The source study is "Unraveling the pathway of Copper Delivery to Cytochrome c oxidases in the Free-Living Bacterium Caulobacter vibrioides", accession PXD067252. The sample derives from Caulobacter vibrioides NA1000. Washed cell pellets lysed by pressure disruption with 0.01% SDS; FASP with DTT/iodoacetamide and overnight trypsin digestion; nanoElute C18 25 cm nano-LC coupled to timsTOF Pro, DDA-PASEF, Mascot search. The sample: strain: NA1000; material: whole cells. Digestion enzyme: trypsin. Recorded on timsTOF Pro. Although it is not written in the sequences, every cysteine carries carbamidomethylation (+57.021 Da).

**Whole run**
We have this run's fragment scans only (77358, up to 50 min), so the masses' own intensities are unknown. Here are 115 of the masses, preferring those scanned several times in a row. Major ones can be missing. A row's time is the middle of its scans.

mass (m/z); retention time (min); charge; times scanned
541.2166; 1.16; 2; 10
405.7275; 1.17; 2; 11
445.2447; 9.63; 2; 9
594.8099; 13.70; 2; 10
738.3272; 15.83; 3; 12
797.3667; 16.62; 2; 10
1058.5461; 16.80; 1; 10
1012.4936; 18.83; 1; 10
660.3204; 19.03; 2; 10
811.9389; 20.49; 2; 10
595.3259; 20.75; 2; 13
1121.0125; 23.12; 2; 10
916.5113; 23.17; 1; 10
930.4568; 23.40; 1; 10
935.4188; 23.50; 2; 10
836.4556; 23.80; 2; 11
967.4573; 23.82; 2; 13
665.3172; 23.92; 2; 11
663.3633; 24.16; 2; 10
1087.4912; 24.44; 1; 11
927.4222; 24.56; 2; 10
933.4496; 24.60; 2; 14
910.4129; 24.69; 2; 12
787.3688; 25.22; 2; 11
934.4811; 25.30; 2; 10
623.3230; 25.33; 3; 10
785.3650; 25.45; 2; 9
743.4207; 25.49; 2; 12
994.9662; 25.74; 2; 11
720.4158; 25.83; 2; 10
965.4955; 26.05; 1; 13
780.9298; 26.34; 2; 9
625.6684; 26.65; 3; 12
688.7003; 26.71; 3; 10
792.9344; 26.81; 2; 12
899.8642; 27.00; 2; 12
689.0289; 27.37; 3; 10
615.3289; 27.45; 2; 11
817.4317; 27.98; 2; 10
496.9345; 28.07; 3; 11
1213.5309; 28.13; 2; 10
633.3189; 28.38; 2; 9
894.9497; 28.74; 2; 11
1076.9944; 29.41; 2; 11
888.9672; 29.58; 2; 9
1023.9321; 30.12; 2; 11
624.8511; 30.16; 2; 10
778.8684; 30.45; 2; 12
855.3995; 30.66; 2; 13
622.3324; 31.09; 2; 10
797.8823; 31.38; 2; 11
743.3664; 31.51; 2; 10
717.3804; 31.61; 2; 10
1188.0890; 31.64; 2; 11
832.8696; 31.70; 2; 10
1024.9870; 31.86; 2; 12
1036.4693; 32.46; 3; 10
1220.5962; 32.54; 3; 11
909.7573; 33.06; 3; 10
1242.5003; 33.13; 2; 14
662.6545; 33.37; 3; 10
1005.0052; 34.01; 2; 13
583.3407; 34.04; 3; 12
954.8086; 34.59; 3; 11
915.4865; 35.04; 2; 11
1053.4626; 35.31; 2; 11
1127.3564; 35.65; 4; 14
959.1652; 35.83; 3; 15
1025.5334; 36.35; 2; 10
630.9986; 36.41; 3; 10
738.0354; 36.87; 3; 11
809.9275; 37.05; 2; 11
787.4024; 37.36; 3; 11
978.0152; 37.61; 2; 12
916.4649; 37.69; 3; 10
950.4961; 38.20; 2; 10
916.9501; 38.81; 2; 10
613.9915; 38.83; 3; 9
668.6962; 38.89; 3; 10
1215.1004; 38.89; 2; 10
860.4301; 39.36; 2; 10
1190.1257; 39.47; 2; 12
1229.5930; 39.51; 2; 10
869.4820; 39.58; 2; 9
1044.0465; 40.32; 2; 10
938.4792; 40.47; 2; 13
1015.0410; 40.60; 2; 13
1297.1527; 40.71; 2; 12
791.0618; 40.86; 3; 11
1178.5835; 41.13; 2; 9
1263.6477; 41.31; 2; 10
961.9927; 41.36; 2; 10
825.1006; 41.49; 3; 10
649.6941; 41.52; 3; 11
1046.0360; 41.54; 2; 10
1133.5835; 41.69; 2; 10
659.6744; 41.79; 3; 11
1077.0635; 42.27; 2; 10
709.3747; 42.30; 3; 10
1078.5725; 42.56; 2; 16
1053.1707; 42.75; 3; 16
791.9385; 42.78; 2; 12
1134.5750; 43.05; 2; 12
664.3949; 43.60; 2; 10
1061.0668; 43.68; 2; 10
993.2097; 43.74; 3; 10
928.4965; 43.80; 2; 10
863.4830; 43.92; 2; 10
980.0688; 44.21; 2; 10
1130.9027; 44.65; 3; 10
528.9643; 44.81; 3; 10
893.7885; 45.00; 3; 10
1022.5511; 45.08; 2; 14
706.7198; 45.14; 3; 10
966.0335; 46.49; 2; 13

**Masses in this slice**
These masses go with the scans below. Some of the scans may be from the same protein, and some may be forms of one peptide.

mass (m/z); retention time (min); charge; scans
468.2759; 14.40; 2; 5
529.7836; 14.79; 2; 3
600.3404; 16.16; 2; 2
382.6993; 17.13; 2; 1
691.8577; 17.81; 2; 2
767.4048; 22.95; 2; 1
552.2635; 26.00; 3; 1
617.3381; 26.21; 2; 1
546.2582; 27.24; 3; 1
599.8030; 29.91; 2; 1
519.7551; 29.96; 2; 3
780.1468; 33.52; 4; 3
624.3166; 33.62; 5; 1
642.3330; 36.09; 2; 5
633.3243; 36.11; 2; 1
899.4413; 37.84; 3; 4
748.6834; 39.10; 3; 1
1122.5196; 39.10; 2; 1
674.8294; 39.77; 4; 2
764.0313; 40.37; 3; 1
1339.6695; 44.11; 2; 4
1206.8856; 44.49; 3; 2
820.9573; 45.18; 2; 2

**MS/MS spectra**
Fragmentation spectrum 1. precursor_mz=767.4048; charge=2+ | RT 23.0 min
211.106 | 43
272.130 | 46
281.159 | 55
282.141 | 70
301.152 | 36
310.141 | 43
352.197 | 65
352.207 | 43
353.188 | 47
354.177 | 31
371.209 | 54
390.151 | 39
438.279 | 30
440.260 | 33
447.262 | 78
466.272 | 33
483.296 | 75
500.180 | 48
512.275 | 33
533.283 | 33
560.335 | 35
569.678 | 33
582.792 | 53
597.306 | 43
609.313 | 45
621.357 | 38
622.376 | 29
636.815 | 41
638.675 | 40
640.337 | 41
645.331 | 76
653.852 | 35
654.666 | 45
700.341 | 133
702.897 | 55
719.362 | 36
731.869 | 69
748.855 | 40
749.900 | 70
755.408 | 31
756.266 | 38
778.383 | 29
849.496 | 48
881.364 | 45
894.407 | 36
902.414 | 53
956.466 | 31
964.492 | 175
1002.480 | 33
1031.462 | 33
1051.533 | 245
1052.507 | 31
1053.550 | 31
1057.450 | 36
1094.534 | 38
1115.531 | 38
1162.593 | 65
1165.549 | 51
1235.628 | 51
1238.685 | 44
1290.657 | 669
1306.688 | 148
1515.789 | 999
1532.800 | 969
Peptide call: QVAAISDTSTLKDGK, probability 90%
Source protein: Basal-body rod modification protein FlgD (flgD, A0A0H3C6U8)
Peak identities: b2-NH3 at 211.106; b3-H2O at 281.159; b3-NH3 at 282.141; y3-H2O at 301.152; b4-H2O at 352.197; b4-NH3 at 353.188; y4 at 447.262; b5-NH3 at 466.272; b5 at 483.296; y5 at 560.335; y12-H2O(2+) at 609.313; y13-NH3(2+) at 645.331; y13(2+) at 653.852; b10-H2O at 956.466; y9 at 964.492; y10 at 1051.533; y12 at 1235.628; y13 at 1306.688

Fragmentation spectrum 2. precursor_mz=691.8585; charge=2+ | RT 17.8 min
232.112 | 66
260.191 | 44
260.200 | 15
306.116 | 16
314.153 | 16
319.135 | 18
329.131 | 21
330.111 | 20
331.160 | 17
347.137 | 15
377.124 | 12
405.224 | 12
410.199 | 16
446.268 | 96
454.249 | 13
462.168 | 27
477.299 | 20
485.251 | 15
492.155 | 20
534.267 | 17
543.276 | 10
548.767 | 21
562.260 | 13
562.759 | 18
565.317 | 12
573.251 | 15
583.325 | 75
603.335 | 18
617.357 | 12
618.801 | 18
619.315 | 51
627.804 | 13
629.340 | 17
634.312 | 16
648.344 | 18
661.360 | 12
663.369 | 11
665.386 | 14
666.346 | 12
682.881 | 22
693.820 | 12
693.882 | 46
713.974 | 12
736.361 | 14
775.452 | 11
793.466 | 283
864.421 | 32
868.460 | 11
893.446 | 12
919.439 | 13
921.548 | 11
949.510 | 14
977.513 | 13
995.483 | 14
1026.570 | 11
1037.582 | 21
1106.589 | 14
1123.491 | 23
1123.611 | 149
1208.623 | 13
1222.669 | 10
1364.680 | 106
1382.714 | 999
Peptide call: no reliable match

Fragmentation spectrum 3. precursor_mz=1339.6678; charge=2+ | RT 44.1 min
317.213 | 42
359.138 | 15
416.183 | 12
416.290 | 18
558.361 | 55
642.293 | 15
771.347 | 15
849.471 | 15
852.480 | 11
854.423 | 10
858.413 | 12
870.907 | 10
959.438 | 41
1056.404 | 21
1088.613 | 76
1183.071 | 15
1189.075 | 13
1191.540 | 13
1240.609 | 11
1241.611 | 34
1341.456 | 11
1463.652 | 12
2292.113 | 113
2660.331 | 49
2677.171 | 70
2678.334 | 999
Peptide call: VVSTPCWELFDQQPAAYQAAVIGK, probability 90%
Source protein: Transketolase (CCNA_03735, A0A0H3CFS6)
Peak identities: y3 at 317.213; internal TPC at 359.138; y4 at 416.290; y6 at 558.361; y8 at 849.471; b8 at 959.438; y11 at 1088.613; y22(2+) at 1240.609; y20 at 2292.113; p at 2678.334

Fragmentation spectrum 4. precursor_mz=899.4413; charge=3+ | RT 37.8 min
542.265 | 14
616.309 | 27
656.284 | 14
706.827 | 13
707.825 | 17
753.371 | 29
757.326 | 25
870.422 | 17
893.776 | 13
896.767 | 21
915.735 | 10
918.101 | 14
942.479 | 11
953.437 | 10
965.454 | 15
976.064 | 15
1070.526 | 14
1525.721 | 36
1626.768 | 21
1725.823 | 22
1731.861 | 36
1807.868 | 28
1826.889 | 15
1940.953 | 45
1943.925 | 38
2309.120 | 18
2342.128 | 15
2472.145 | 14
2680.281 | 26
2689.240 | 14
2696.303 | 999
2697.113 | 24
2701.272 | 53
Peptide call: MKQDIHPDYHFITVTLTDGSSYK, probability 99%
Source protein: Large ribosomal subunit protein bL31 (rpmE, B8H4M5)
Peak identities: b5 at 616.309; y6 at 656.284; b11(2+) at 706.827; b6 at 753.371; y7 at 757.326; y8 at 870.422; p-NH3(3+) at 893.776; b8 at 965.454; y10 at 1070.526; b12 at 1525.721; b13 at 1626.768; b14 at 1725.823; y15 at 1731.861; b15 at 1826.889; y17 at 1943.925; y20 at 2309.120; p at 2696.303

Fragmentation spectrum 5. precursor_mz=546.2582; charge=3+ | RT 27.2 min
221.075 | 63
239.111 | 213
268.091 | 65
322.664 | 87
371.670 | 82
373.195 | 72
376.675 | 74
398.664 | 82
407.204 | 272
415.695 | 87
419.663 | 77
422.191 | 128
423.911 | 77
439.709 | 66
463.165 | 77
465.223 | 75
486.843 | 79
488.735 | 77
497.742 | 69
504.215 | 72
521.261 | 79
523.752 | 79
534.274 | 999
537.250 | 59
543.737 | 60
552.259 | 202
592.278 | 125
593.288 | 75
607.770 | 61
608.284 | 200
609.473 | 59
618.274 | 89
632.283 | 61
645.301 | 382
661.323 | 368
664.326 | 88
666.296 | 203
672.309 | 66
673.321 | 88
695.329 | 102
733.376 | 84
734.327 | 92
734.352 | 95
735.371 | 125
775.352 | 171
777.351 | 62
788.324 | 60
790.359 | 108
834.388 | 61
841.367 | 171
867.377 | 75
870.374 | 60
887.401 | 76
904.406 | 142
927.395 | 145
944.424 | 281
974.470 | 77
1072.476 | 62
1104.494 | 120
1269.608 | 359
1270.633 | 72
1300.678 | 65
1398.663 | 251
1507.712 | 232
Peptide call: THPAWT(-h2o)GGNAQLMDR, probability 40%
Source protein: Large ribosomal subunit protein bL31 (rpmE, B8H4M5), if the peptide is right
Peak identities: b2 at 239.111; y5-H2O(2+) at 322.664; b4 at 407.204; y7-NH3(2+) at 415.695; y4 at 534.274; b11-NH3(2+) at 543.737; b11(2+) at 552.259; b5 at 593.288; y5-NH3 at 645.301; y6 at 733.376; b8 at 790.359; y8-NH3 at 887.401; b9 at 904.406; y9-NH3 at 944.424; y13 at 1398.663

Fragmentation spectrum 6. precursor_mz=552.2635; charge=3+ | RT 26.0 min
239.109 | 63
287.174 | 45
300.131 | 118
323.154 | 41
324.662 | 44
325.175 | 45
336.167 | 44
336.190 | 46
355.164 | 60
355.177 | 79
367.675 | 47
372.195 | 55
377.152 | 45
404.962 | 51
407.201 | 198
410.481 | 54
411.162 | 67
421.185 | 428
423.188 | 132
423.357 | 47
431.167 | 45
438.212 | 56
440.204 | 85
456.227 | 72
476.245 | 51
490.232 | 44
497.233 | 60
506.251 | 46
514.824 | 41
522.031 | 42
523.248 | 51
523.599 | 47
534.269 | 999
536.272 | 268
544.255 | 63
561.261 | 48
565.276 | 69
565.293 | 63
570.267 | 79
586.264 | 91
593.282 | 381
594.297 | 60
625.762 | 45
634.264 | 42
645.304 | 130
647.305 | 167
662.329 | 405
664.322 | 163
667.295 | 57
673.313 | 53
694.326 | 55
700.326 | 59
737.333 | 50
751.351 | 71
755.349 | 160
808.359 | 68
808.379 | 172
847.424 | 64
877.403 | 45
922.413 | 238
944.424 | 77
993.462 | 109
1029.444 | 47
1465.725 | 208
Peptide call: THPAWTGGNAQLMDR, probability 99%
Source protein: Large ribosomal subunit protein bL31 (rpmE, B8H4M5)
Peak identities: b2 at 239.109; internal GGNA at 300.131; y5-NH3(2+) at 323.154; b3 at 336.167; internal PAW at 355.177; b4 at 407.201; y3 at 421.185; internal PAWT at 456.227; b10(2+) at 497.233; y10-NH3(2+) at 523.248; y4 at 534.269; b11(2+) at 561.261; internal PAWTGG at 570.267; b5 at 593.282; y5-NH3 at 645.304; y5 at 662.329; b6 at 694.326; y13-NH3(2+) at 700.326; b7 at 751.351; b8 at 808.379; y7 at 847.424; b9 at 922.413; y9-NH3 at 944.424; b10 at 993.462

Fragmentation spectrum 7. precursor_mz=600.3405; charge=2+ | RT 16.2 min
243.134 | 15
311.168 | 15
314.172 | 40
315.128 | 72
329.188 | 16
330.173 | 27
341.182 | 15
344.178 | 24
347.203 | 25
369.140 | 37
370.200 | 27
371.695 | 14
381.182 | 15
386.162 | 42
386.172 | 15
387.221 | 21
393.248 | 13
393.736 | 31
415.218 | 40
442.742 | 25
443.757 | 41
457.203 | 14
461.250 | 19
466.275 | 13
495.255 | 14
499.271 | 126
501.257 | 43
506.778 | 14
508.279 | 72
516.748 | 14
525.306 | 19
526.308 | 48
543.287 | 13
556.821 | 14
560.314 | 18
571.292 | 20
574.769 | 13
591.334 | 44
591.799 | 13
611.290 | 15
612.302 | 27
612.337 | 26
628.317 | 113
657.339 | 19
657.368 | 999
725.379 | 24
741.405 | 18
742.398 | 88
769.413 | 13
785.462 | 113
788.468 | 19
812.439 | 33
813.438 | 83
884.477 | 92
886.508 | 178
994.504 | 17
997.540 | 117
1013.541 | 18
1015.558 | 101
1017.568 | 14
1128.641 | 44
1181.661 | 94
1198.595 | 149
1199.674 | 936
Peptide call: ALETKPVNATR, probability 99%
Source protein: Transketolase (CCNA_03735, A0A0H3CFS6)
Peak identities: internal LE at 243.134; internal PVN at 311.168; b3 at 314.172; y6(2+) at 329.188; y3-NH3 at 330.173; y3 at 347.203; a4 at 387.221; b4 at 415.218; y8(2+) at 443.757; y4 at 461.250; y9-H2O(2+) at 499.271; y9(2+) at 508.279; b5-H2O at 525.306; y5-NH3 at 543.287; y5 at 560.314; p-H2O(2+) at 591.334; y6 at 657.368; y7 at 785.462; y8 at 886.508; y9-H2O at 997.540; y9 at 1015.558; y10 at 1128.641; p at 1199.674
Probably co-isolated: DAQAALQSTHR (2+, m/z 599.30): b3 at 315.128; b5 at 457.203; y5 at 628.317; y6 at 741.405; y7 at 812.439

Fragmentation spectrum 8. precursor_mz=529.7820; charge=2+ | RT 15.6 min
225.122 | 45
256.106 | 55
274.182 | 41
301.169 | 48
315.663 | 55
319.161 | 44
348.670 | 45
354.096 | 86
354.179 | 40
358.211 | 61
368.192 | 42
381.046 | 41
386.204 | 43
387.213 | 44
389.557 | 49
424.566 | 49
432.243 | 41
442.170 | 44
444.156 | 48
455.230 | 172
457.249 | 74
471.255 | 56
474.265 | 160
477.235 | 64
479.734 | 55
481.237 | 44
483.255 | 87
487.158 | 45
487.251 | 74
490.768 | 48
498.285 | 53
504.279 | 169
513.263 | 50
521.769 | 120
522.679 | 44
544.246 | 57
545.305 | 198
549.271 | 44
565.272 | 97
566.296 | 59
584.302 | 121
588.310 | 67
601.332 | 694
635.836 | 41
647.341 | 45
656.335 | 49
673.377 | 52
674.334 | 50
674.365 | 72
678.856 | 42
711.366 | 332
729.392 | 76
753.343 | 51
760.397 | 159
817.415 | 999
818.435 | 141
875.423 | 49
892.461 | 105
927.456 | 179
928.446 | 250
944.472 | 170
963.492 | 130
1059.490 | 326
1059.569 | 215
Peptide call: LQGSQAEAVR, probability 99%
Source protein: Sorbitol dehydrogenase (CCNA_02929, A0A0H3CDG6)
Peak identities: b2-NH3 at 225.122; y2 at 274.182; a4 at 358.211; b4-H2O at 368.192; b4 at 386.204; y4 at 474.265; y5 at 545.305; y6-NH3 at 656.335; y7 at 760.397; y8 at 817.415; y9-H2O at 927.456; y9-NH3 at 928.446

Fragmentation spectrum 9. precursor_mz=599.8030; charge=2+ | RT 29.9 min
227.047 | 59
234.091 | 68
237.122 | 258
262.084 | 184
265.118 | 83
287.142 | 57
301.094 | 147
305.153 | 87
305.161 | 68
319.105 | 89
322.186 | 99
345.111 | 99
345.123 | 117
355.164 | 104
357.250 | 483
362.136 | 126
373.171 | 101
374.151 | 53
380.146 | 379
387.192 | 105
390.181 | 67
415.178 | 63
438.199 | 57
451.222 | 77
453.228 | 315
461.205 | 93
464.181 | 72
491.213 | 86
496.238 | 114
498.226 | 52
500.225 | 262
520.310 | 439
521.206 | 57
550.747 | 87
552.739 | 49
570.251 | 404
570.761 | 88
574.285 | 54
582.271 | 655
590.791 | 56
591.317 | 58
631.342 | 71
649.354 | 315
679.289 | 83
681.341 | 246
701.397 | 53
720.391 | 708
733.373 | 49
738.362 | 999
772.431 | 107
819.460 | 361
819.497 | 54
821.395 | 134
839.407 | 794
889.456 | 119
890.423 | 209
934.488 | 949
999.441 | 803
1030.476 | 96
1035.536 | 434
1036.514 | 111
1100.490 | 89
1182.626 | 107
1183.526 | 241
Peptide call: YTDVAEYPLK, probability 99%
Source protein: Undecaprenyl-diphosphatase (uppP, B8H6C3)
Peak identities: a2 at 237.122; b2 at 265.118; y3 at 357.250; b3-H2O at 362.136; b3 at 380.146; b4-H2O at 461.205; y4 at 520.310; y5-H2O at 631.342; y5 at 649.354; b6 at 679.289; y6 at 720.391; y7 at 819.460; y8 at 934.488; y9 at 1035.536

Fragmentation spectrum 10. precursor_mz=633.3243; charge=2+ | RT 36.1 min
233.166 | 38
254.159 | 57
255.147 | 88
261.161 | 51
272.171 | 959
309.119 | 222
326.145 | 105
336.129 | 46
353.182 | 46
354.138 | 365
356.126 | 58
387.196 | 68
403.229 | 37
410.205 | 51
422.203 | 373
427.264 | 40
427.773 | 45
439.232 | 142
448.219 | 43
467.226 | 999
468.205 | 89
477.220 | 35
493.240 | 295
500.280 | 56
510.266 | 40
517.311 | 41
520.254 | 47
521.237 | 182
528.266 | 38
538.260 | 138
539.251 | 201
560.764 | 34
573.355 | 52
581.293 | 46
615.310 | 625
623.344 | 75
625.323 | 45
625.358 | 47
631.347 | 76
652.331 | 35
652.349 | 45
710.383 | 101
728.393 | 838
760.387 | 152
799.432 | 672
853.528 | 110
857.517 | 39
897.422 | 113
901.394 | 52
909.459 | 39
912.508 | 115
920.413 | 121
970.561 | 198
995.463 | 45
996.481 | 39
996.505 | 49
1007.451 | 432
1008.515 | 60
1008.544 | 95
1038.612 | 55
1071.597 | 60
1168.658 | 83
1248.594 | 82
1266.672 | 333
Peptide call: (pyro)-EGANLALDIDPR, probability 70%
Source protein: Large ribosomal subunit protein bL31 (rpmE, B8H4M5), if the peptide is right
Peak identities: y2-H2O at 254.159; y2-NH3 at 255.147; y2 at 272.171; a4 at 326.145; b4-H2O at 336.129; b4 at 354.138; y3 at 387.196; b5 at 467.226; y4 at 500.280; a6 at 510.266; b6-H2O at 520.254; b6-NH3 at 521.237; b6 at 538.260; y5 at 615.310; y6-H2O at 710.383; y6 at 728.393; y7 at 799.432; y8 at 912.508; y9-H2O at 1008.544

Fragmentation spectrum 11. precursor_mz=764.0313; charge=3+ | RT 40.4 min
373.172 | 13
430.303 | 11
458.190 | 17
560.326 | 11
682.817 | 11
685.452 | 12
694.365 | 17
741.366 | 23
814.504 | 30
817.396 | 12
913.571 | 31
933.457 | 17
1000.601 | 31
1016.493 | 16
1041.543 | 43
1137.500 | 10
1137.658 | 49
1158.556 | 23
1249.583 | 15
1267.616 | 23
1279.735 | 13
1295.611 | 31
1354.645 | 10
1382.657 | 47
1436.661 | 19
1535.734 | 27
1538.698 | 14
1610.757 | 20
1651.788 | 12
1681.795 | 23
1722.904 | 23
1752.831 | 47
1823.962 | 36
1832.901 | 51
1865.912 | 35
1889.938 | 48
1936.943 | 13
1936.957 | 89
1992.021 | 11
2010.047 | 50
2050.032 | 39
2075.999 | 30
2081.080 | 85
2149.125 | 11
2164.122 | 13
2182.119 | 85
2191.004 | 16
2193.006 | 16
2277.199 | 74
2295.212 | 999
Peptide call: VDGEGPTVVWLGGFHSDMTGTK, probability 90%
Source protein: Palmitoyl-protein thioesterase ABHD10, mitochondrial (CCNA_01105, A0A0H3C5J8)
Peak identities: b5 at 458.190; y11 at 1137.500; b13 at 1267.616; y13 at 1436.661; y14 at 1535.734; y17 at 1832.901; y18 at 1889.938; y20 at 2075.999; y21 at 2191.004

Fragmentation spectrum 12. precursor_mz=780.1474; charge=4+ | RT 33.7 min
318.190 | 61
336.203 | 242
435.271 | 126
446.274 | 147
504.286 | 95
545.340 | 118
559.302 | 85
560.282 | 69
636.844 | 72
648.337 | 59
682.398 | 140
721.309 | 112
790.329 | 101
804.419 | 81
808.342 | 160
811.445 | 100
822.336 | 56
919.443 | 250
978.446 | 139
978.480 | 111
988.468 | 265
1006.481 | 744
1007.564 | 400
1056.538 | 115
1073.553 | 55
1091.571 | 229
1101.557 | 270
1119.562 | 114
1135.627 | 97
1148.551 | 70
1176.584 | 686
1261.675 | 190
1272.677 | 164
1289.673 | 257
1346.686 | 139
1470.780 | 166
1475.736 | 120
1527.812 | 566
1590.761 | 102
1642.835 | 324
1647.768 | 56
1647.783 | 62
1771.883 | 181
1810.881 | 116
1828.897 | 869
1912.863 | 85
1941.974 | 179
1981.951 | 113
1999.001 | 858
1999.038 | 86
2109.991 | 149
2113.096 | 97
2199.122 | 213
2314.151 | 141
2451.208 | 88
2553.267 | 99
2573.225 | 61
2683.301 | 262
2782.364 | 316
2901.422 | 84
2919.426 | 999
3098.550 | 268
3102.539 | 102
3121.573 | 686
Peptide call: VVHVMTHDSIGLGEDGPTHQPVEHVASLR, probability 99%
Source protein: Transketolase (CCNA_03735, A0A0H3CFS6)
Peak identities: b3-H2O at 318.190; b3 at 336.203; b4 at 435.271; y4 at 446.274; y9(2+) at 504.286; y5 at 545.340; b10(2+) at 560.282; y11(2+) at 636.844; y6 at 682.398; b7 at 804.419; y7 at 811.445; b8 at 919.443; a9 at 978.480; b9-H2O at 988.468; b9 at 1006.481; y9 at 1007.564; y20(2+) at 1056.538; a10 at 1091.571; b10-H2O at 1101.557; b10 at 1119.562; y10 at 1135.627; b11 at 1176.584; a12 at 1261.675; y11 at 1272.677; b12 at 1289.673; b13 at 1346.686; y13 at 1470.780; b14 at 1475.736; y14 at 1527.812; b15 at 1590.761; y15 at 1642.835; b16 at 1647.783; y16 at 1771.883; y17-H2O at 1810.881; y17 at 1828.897; y18 at 1941.974; y19 at 1999.001; y21 at 2199.122; y22 at 2314.151; y23 at 2451.208; b24 at 2573.225; y25 at 2683.301; y26 at 2782.364; y27-H2O at 2901.422; y27 at 2919.426

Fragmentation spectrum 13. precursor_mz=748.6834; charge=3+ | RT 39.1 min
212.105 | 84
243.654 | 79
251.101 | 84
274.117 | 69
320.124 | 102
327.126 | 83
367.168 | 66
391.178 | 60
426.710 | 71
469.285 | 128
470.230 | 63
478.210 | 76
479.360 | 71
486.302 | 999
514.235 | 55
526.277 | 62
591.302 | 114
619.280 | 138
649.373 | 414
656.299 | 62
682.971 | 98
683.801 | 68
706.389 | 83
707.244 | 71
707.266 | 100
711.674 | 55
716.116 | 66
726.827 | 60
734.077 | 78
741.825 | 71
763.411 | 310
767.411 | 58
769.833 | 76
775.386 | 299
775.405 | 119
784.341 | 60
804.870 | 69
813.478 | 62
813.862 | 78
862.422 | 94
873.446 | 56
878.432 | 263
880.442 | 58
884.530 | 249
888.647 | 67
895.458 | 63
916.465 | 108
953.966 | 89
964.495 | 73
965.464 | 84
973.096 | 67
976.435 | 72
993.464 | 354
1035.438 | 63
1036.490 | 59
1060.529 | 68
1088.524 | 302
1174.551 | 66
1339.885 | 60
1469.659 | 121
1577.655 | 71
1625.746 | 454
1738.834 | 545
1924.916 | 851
Peptide call: DGFWIRPSEYDDGGYPITR, probability 99%
Source protein: Palmitoyl-protein thioesterase ABHD10, mitochondrial (CCNA_01105, A0A0H3C5J8)
Peak identities: y4(2+) at 243.654; b3 at 320.124; internal GFW at 391.178; y4-NH3 at 469.285; y4 at 486.302; b5 at 619.280; y5 at 649.373; b11(2+) at 683.801; y6 at 706.389; y13-NH3(2+) at 726.827; y7 at 763.411; b13(2+) at 769.833; b6 at 775.386; y14-NH3(2+) at 804.870; y8 at 878.432; y16-H2O(2+) at 953.966; y9-NH3 at 976.435; y9 at 993.464; y17(2+) at 1036.490; b9 at 1088.524; y13 at 1469.659; b14-H2O at 1577.655; y14 at 1625.746; y15 at 1738.834; y16 at 1924.916

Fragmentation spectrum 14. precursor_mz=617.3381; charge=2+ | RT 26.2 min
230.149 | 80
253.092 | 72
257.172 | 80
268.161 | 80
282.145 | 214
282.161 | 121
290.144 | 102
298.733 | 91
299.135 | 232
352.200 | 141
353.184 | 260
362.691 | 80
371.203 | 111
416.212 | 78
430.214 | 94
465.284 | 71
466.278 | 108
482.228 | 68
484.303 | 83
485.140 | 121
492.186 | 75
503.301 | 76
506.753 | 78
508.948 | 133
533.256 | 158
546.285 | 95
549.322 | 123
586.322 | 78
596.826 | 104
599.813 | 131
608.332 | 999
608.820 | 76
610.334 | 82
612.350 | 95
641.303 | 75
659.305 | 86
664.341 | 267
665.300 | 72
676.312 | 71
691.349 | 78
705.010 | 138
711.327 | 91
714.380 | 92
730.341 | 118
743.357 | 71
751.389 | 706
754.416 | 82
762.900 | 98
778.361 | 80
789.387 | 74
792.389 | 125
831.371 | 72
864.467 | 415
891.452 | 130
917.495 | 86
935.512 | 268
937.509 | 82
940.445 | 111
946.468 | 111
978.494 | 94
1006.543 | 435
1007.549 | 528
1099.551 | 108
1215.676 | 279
Against scan 1, the neutral mass is about 300.13 Da lighter. Moved by the same mass: scan 1's y10 to 751.389 (y7 here), y12 to 935.512 (y9 here), y13 to 1006.543 (y10 here).
Peptide call: QVAAISDTSTLK, probability 99%
Source protein: Basal-body rod modification protein FlgD (flgD, A0A0H3C6U8)
Peak identities: b3-NH3 at 282.145; b4-H2O at 352.200; b4-NH3 at 353.184; b5-H2O at 465.284; y5 at 549.322; p-H2O(2+) at 608.332; p-NH3(2+) at 608.820; y6 at 664.341; y7 at 751.389; y8 at 864.467; y9-H2O at 917.495; y9 at 935.512; y10 at 1006.543; y10 iso1 at 1007.549

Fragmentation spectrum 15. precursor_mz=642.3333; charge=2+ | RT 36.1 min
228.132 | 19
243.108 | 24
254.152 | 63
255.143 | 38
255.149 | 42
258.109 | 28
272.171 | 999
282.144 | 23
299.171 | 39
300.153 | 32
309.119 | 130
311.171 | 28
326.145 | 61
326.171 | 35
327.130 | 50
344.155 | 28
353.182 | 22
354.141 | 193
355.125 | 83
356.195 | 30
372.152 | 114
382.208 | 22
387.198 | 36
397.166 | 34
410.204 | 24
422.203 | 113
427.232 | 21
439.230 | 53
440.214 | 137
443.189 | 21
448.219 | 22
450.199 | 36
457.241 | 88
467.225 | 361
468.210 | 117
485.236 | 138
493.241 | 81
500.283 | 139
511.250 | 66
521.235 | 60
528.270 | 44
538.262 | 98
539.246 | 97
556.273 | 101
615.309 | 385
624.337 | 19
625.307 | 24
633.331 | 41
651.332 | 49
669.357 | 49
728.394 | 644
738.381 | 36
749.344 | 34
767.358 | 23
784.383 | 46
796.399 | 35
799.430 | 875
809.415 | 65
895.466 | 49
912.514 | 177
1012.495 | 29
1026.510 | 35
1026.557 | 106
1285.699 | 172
Peptide call: EGANLALDIDPR, probability 99%
Source protein: Large ribosomal subunit protein bL31 (rpmE, B8H4M5)
Peak identities: internal GAN at 243.108; y2-NH3 at 255.143; b3 at 258.109; y2 at 272.171; internal ANL at 299.171; internal ALD at 300.153; internal IDP at 326.171; a4 at 344.155; b4-H2O at 354.141; b4-NH3 at 355.125; internal GANL at 356.195; b4 at 372.152; y3 at 387.198; a5 at 457.241; b5-H2O at 467.225; b5-NH3 at 468.210; b5 at 485.236; y4 at 500.283; b6-H2O at 538.262; b6-NH3 at 539.246; b6 at 556.273; y5 at 615.309; p-H2O(2+) at 633.331; b7 at 669.357; y6 at 728.394; b8-NH3 at 767.358; b8 at 784.383; y7 at 799.430; y8 at 912.514; b10 at 1012.495; y9 at 1026.557

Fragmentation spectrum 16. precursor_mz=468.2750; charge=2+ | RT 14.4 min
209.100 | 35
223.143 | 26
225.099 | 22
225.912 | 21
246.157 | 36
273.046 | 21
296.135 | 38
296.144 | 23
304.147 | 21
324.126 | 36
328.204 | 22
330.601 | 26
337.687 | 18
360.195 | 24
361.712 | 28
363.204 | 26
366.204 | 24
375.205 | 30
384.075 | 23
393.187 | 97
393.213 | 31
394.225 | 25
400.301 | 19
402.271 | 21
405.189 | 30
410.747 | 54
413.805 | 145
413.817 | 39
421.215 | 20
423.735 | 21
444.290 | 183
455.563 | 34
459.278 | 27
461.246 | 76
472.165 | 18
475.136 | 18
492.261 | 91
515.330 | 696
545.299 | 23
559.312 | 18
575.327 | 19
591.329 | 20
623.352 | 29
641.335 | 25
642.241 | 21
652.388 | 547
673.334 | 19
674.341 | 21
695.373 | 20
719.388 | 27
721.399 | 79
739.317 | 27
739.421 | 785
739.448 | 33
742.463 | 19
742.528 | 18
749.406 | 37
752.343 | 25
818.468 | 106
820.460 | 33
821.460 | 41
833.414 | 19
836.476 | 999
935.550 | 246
Peptide call: unassigned

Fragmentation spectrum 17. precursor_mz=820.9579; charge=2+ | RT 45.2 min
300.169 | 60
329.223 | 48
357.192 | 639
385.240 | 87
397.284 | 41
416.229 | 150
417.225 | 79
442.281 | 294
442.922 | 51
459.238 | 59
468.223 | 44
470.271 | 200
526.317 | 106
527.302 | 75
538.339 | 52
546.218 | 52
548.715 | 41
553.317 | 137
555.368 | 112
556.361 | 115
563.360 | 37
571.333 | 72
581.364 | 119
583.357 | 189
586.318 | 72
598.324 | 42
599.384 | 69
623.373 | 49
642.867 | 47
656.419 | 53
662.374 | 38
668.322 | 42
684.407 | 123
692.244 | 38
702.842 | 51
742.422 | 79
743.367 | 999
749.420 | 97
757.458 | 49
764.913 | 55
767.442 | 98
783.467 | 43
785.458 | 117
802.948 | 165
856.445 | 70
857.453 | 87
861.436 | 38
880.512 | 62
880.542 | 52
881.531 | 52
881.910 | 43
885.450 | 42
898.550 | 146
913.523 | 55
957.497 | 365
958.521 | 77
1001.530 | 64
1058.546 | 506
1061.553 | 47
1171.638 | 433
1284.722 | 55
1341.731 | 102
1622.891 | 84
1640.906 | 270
Peptide call: LWGLLTTLPTEPGSR, probability 99%
Source protein: Undecaprenyl-diphosphatase (uppP, B8H6C3)
Peak identities: b2 at 300.169; b3 at 357.192; y4 at 416.229; a4 at 442.281; b4 at 470.271; a5 at 555.368; b5 at 583.357; y11(2+) at 586.318; y12(2+) at 642.867; y13-H2O(2+) at 662.374; b6 at 684.407; y7 at 743.367; a7 at 757.458; b7-H2O at 767.442; b7 at 785.458; y8 at 856.445; b8-H2O at 880.542; b8 at 898.550; y9 at 957.497; y10 at 1058.546; y11 at 1171.638; y12 at 1284.722; y13 at 1341.731; p at 1640.906

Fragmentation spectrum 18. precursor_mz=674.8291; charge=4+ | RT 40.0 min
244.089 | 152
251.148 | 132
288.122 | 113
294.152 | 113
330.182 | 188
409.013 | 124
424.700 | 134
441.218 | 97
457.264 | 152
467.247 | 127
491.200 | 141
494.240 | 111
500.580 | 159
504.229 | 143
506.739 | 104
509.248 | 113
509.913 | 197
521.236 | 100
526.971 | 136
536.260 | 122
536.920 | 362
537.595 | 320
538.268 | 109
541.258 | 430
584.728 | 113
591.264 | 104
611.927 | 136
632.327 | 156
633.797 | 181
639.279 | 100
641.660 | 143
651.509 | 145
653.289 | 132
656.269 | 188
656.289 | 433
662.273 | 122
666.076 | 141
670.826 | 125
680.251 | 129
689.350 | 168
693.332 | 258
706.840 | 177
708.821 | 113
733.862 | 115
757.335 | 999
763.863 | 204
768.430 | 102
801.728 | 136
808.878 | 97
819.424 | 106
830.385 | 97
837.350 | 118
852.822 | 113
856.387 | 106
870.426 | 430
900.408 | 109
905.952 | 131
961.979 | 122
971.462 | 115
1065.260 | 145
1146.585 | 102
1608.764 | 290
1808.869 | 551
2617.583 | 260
Same neutral mass as scan 4, at another charge, but 2 min later. Shared peaks include that scan's y6, y7 and y8.
Peptide call: MKQDIHPDYHFITVTLTDGSSYK, probability 90%
Source protein: Large ribosomal subunit protein bL31 (rpmE, B8H4M5)
Peak identities: b12(3+) at 509.248; y5 at 541.258; y6 at 656.289; y7 at 757.335; y8 at 870.426; b16-NH3(2+) at 961.979; y9 at 971.462; b13-H2O at 1608.764; b15-H2O at 1808.869

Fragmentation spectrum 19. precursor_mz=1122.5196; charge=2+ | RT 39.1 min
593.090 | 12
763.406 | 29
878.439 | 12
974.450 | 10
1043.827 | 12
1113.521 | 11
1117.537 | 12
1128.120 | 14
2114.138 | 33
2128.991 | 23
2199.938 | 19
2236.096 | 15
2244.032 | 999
Peptide call: DGFWIRPSEYDDGGYPITR, probability 60%
Source protein: Palmitoyl-protein thioesterase ABHD10, mitochondrial (CCNA_01105, A0A0H3C5J8), if the peptide is right
Peak identities: y7 at 763.406; y8 at 878.439; p-H2O(2+) at 1113.521; y18 at 2128.991; p at 2244.032

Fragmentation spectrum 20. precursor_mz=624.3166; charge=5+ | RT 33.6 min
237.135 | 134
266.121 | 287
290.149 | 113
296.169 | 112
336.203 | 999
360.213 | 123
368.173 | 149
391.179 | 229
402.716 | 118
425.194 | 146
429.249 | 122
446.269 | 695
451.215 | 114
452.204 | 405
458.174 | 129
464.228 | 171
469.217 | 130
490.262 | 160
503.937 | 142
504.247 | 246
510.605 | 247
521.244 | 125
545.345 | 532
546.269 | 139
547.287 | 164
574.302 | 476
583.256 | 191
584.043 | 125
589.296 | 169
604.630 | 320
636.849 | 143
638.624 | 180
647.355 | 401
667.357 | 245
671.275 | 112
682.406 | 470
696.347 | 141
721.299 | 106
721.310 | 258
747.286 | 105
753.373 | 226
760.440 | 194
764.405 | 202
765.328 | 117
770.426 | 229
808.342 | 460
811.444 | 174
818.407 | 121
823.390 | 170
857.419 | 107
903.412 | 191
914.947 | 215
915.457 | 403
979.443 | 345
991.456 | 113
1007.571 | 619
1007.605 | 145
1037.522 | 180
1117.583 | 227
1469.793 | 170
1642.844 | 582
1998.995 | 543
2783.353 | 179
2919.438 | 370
Same neutral mass as scan 12, in a different charge state and at about the same time. Shared peaks include scan 12's y5, y6, y7, y9, y11(2+), y15, y19 and y27.
Peptide call: VVHVMTHDSIGLGEDGPTHQPVEHVASLR, probability 99%
Source protein: Transketolase (CCNA_03735, A0A0H3CFS6)
Peak identities: b3 at 336.203; b7(2+) at 402.716; y4-NH3 at 429.249; y4 at 446.269; b8-H2O(2+) at 451.215; internal PTHQ at 464.228; y5 at 545.345; y11(2+) at 636.849; b6 at 667.357; y6 at 682.406; y14(2+) at 764.405; y7 at 811.444; y17(2+) at 914.947; y17(2+) iso1 at 915.457; y9 at 1007.571; y15 at 1642.844; y19 at 1998.995; y27 at 2919.438

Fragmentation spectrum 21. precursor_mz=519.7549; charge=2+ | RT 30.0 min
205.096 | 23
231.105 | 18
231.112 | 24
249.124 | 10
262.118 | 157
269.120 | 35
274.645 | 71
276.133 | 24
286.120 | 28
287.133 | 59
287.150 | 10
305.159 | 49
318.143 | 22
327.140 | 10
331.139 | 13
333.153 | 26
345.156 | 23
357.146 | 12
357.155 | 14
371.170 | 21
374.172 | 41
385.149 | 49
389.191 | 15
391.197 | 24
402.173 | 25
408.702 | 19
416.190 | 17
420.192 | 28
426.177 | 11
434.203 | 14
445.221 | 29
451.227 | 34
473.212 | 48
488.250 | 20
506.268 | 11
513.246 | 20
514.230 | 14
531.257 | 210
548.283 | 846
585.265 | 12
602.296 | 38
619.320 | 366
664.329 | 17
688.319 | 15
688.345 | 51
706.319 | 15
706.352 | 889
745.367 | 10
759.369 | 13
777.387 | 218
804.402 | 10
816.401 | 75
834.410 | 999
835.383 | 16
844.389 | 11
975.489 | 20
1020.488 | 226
Peptide call: GFGASAPFER, probability 99%
Source protein: Transketolase (CCNA_03735, A0A0H3CFS6)
Peak identities: b2 at 205.096; b3 at 262.118; internal FGA at 276.133; y2-NH3 at 287.133; a4 at 305.159; b4 at 333.153; internal PFE at 374.172; y7(2+) at 389.191; b5-H2O at 402.173; y8-H2O(2+) at 408.702; b5 at 420.192; y3-NH3 at 434.203; y3 at 451.227; b6-H2O at 473.212; y4-NH3 at 531.257; y4 at 548.283; y5-NH3 at 602.296; y5 at 619.320; y6-H2O at 688.345; y6 at 706.352; y7-H2O at 759.369; y7 at 777.387; y8-H2O at 816.401; y8 at 834.410

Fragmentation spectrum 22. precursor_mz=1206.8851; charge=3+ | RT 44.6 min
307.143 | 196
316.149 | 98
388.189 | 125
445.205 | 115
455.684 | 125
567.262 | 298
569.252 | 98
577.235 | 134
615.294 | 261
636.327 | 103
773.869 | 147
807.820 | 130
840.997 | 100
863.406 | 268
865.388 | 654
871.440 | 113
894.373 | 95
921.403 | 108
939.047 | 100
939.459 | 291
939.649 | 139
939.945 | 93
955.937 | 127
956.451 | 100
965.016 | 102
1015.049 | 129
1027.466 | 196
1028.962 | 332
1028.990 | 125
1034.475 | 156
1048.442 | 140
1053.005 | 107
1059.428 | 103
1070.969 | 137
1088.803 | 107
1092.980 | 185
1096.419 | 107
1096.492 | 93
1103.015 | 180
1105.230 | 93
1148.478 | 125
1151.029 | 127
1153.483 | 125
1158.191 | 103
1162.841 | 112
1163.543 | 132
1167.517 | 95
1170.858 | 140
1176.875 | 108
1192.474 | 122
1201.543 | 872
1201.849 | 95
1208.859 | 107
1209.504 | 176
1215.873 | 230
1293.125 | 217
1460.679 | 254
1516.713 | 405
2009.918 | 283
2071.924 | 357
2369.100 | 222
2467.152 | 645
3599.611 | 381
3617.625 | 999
Peptide call: no reliable match
Several fragments fit a peptide of similar m/z: VTDAIDTFGGGTANLMNVCYGPLVNGNPNSPYCK (3+, m/z 1206.22): y2 at 307.143; b3 at 316.149; y4 at 567.262; b6 at 615.294; y7 at 865.388; b11 at 1034.475; y14 at 1516.713; b24 at 2467.152

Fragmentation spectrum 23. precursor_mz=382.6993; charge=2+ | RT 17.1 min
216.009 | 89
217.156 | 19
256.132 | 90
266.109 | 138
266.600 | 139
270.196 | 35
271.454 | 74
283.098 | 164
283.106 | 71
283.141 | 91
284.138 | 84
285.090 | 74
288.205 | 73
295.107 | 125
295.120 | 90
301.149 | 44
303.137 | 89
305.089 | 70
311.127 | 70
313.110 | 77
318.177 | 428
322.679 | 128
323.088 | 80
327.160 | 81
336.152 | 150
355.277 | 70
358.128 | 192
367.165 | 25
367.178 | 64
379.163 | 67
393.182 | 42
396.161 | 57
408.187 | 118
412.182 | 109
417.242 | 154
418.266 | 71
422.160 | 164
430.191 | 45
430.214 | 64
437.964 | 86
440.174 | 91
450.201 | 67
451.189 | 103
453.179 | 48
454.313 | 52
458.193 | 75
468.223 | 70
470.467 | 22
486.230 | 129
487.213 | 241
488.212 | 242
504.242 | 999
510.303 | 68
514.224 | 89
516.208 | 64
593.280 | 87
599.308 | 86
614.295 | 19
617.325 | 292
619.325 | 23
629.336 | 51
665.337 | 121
Peptide call: FIGENGK, probability 98%
Source protein: Transketolase (CCNA_03735, A0A0H3CFS6)
Peak identities: y3-NH3 at 301.149; b3 at 318.177; y4-NH3 at 430.191; y5-H2O at 486.230; y5-NH3 at 487.213; y5 at 504.242; y6-H2O at 599.308; y6 at 617.325

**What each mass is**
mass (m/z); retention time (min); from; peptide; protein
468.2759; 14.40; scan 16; not assigned; -
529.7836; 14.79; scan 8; LQGSQAEAVR; Sorbitol dehydrogenase (A0A0H3CDG6)
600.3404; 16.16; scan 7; ALETKPVNATR; Transketolase (A0A0H3CFS6)
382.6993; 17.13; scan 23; FIGENGK; Transketolase (A0A0H3CFS6)
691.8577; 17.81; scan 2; not assigned; -
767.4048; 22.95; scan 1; QVAAISDTSTLKDGK; flgD
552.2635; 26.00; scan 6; THPAWTGGNAQLMDR; rpmE
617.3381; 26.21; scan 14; QVAAISDTSTLK; flgD
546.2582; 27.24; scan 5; THPAWT(-h2o)GGNAQLMDR (only a guess); rpmE, if the peptide is right
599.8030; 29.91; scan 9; YTDVAEYPLK; uppP
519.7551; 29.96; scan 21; GFGASAPFER; Transketolase (A0A0H3CFS6)
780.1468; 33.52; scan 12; VVHVMTHDSIGLGEDGPTHQPVEHVASLR; Transketolase (A0A0H3CFS6)
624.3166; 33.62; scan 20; VVHVMTHDSIGLGEDGPTHQPVEHVASLR; Transketolase (A0A0H3CFS6)
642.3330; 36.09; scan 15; EGANLALDIDPR; rpmE
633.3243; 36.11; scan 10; (pyro)-EGANLALDIDPR (uncertain); rpmE, if the peptide is right
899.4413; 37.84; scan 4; MKQDIHPDYHFITVTLTDGSSYK; rpmE
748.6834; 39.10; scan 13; DGFWIRPSEYDDGGYPITR; Palmitoyl-protein thioesterase ABHD10, mitochondrial (A0A0H3C5J8)
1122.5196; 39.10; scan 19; DGFWIRPSEYDDGGYPITR (uncertain); Palmitoyl-protein thioesterase ABHD10, mitochondrial (A0A0H3C5J8), if the peptide is right
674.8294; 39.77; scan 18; MKQDIHPDYHFITVTLTDGSSYK; rpmE
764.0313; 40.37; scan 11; VDGEGPTVVWLGGFHSDMTGTK; Palmitoyl-protein thioesterase ABHD10, mitochondrial (A0A0H3C5J8)
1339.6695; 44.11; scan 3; VVSTPCWELFDQQPAAYQAAVIGK; Transketolase (A0A0H3CFS6)
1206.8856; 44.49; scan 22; not assigned; -
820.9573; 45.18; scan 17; LWGLLTTLPTEPGSR; uppP

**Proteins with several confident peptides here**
- Scans 1 and 14: 2 peptides of Basal-body rod modification protein FlgD (flgD, A0A0H3C6U8). These scans cover residues 95-109 of its 227 residues.
- Scans 3, 7, 12, 20, 21 and 23: 5 peptides of Transketolase (CCNA_03735, A0A0H3CFS6). These scans cover residues 341-351, 449-477, 573-596, 614-620 and 626-635 of its 653 residues.
- Scans 4, 6, 15 and 18: 3 peptides of Large ribosomal subunit protein bL31 (rpmE, B8H4M5). These scans cover residues 1-23 and 31-57 of its 76 residues. Scans 5 and 10 may belong here too.
- Scans 9 and 17: 2 peptides of Undecaprenyl-diphosphatase (uppP, B8H6C3). These scans cover residues 64-78 and 136-145 of its 266 residues.
- Scans 11 and 13: 2 peptides of Palmitoyl-protein thioesterase ABHD10, mitochondrial (CCNA_01105, A0A0H3C5J8). These scans cover residues 21-42 and 151-169 of its 290 residues. Scan 19 may belong here too.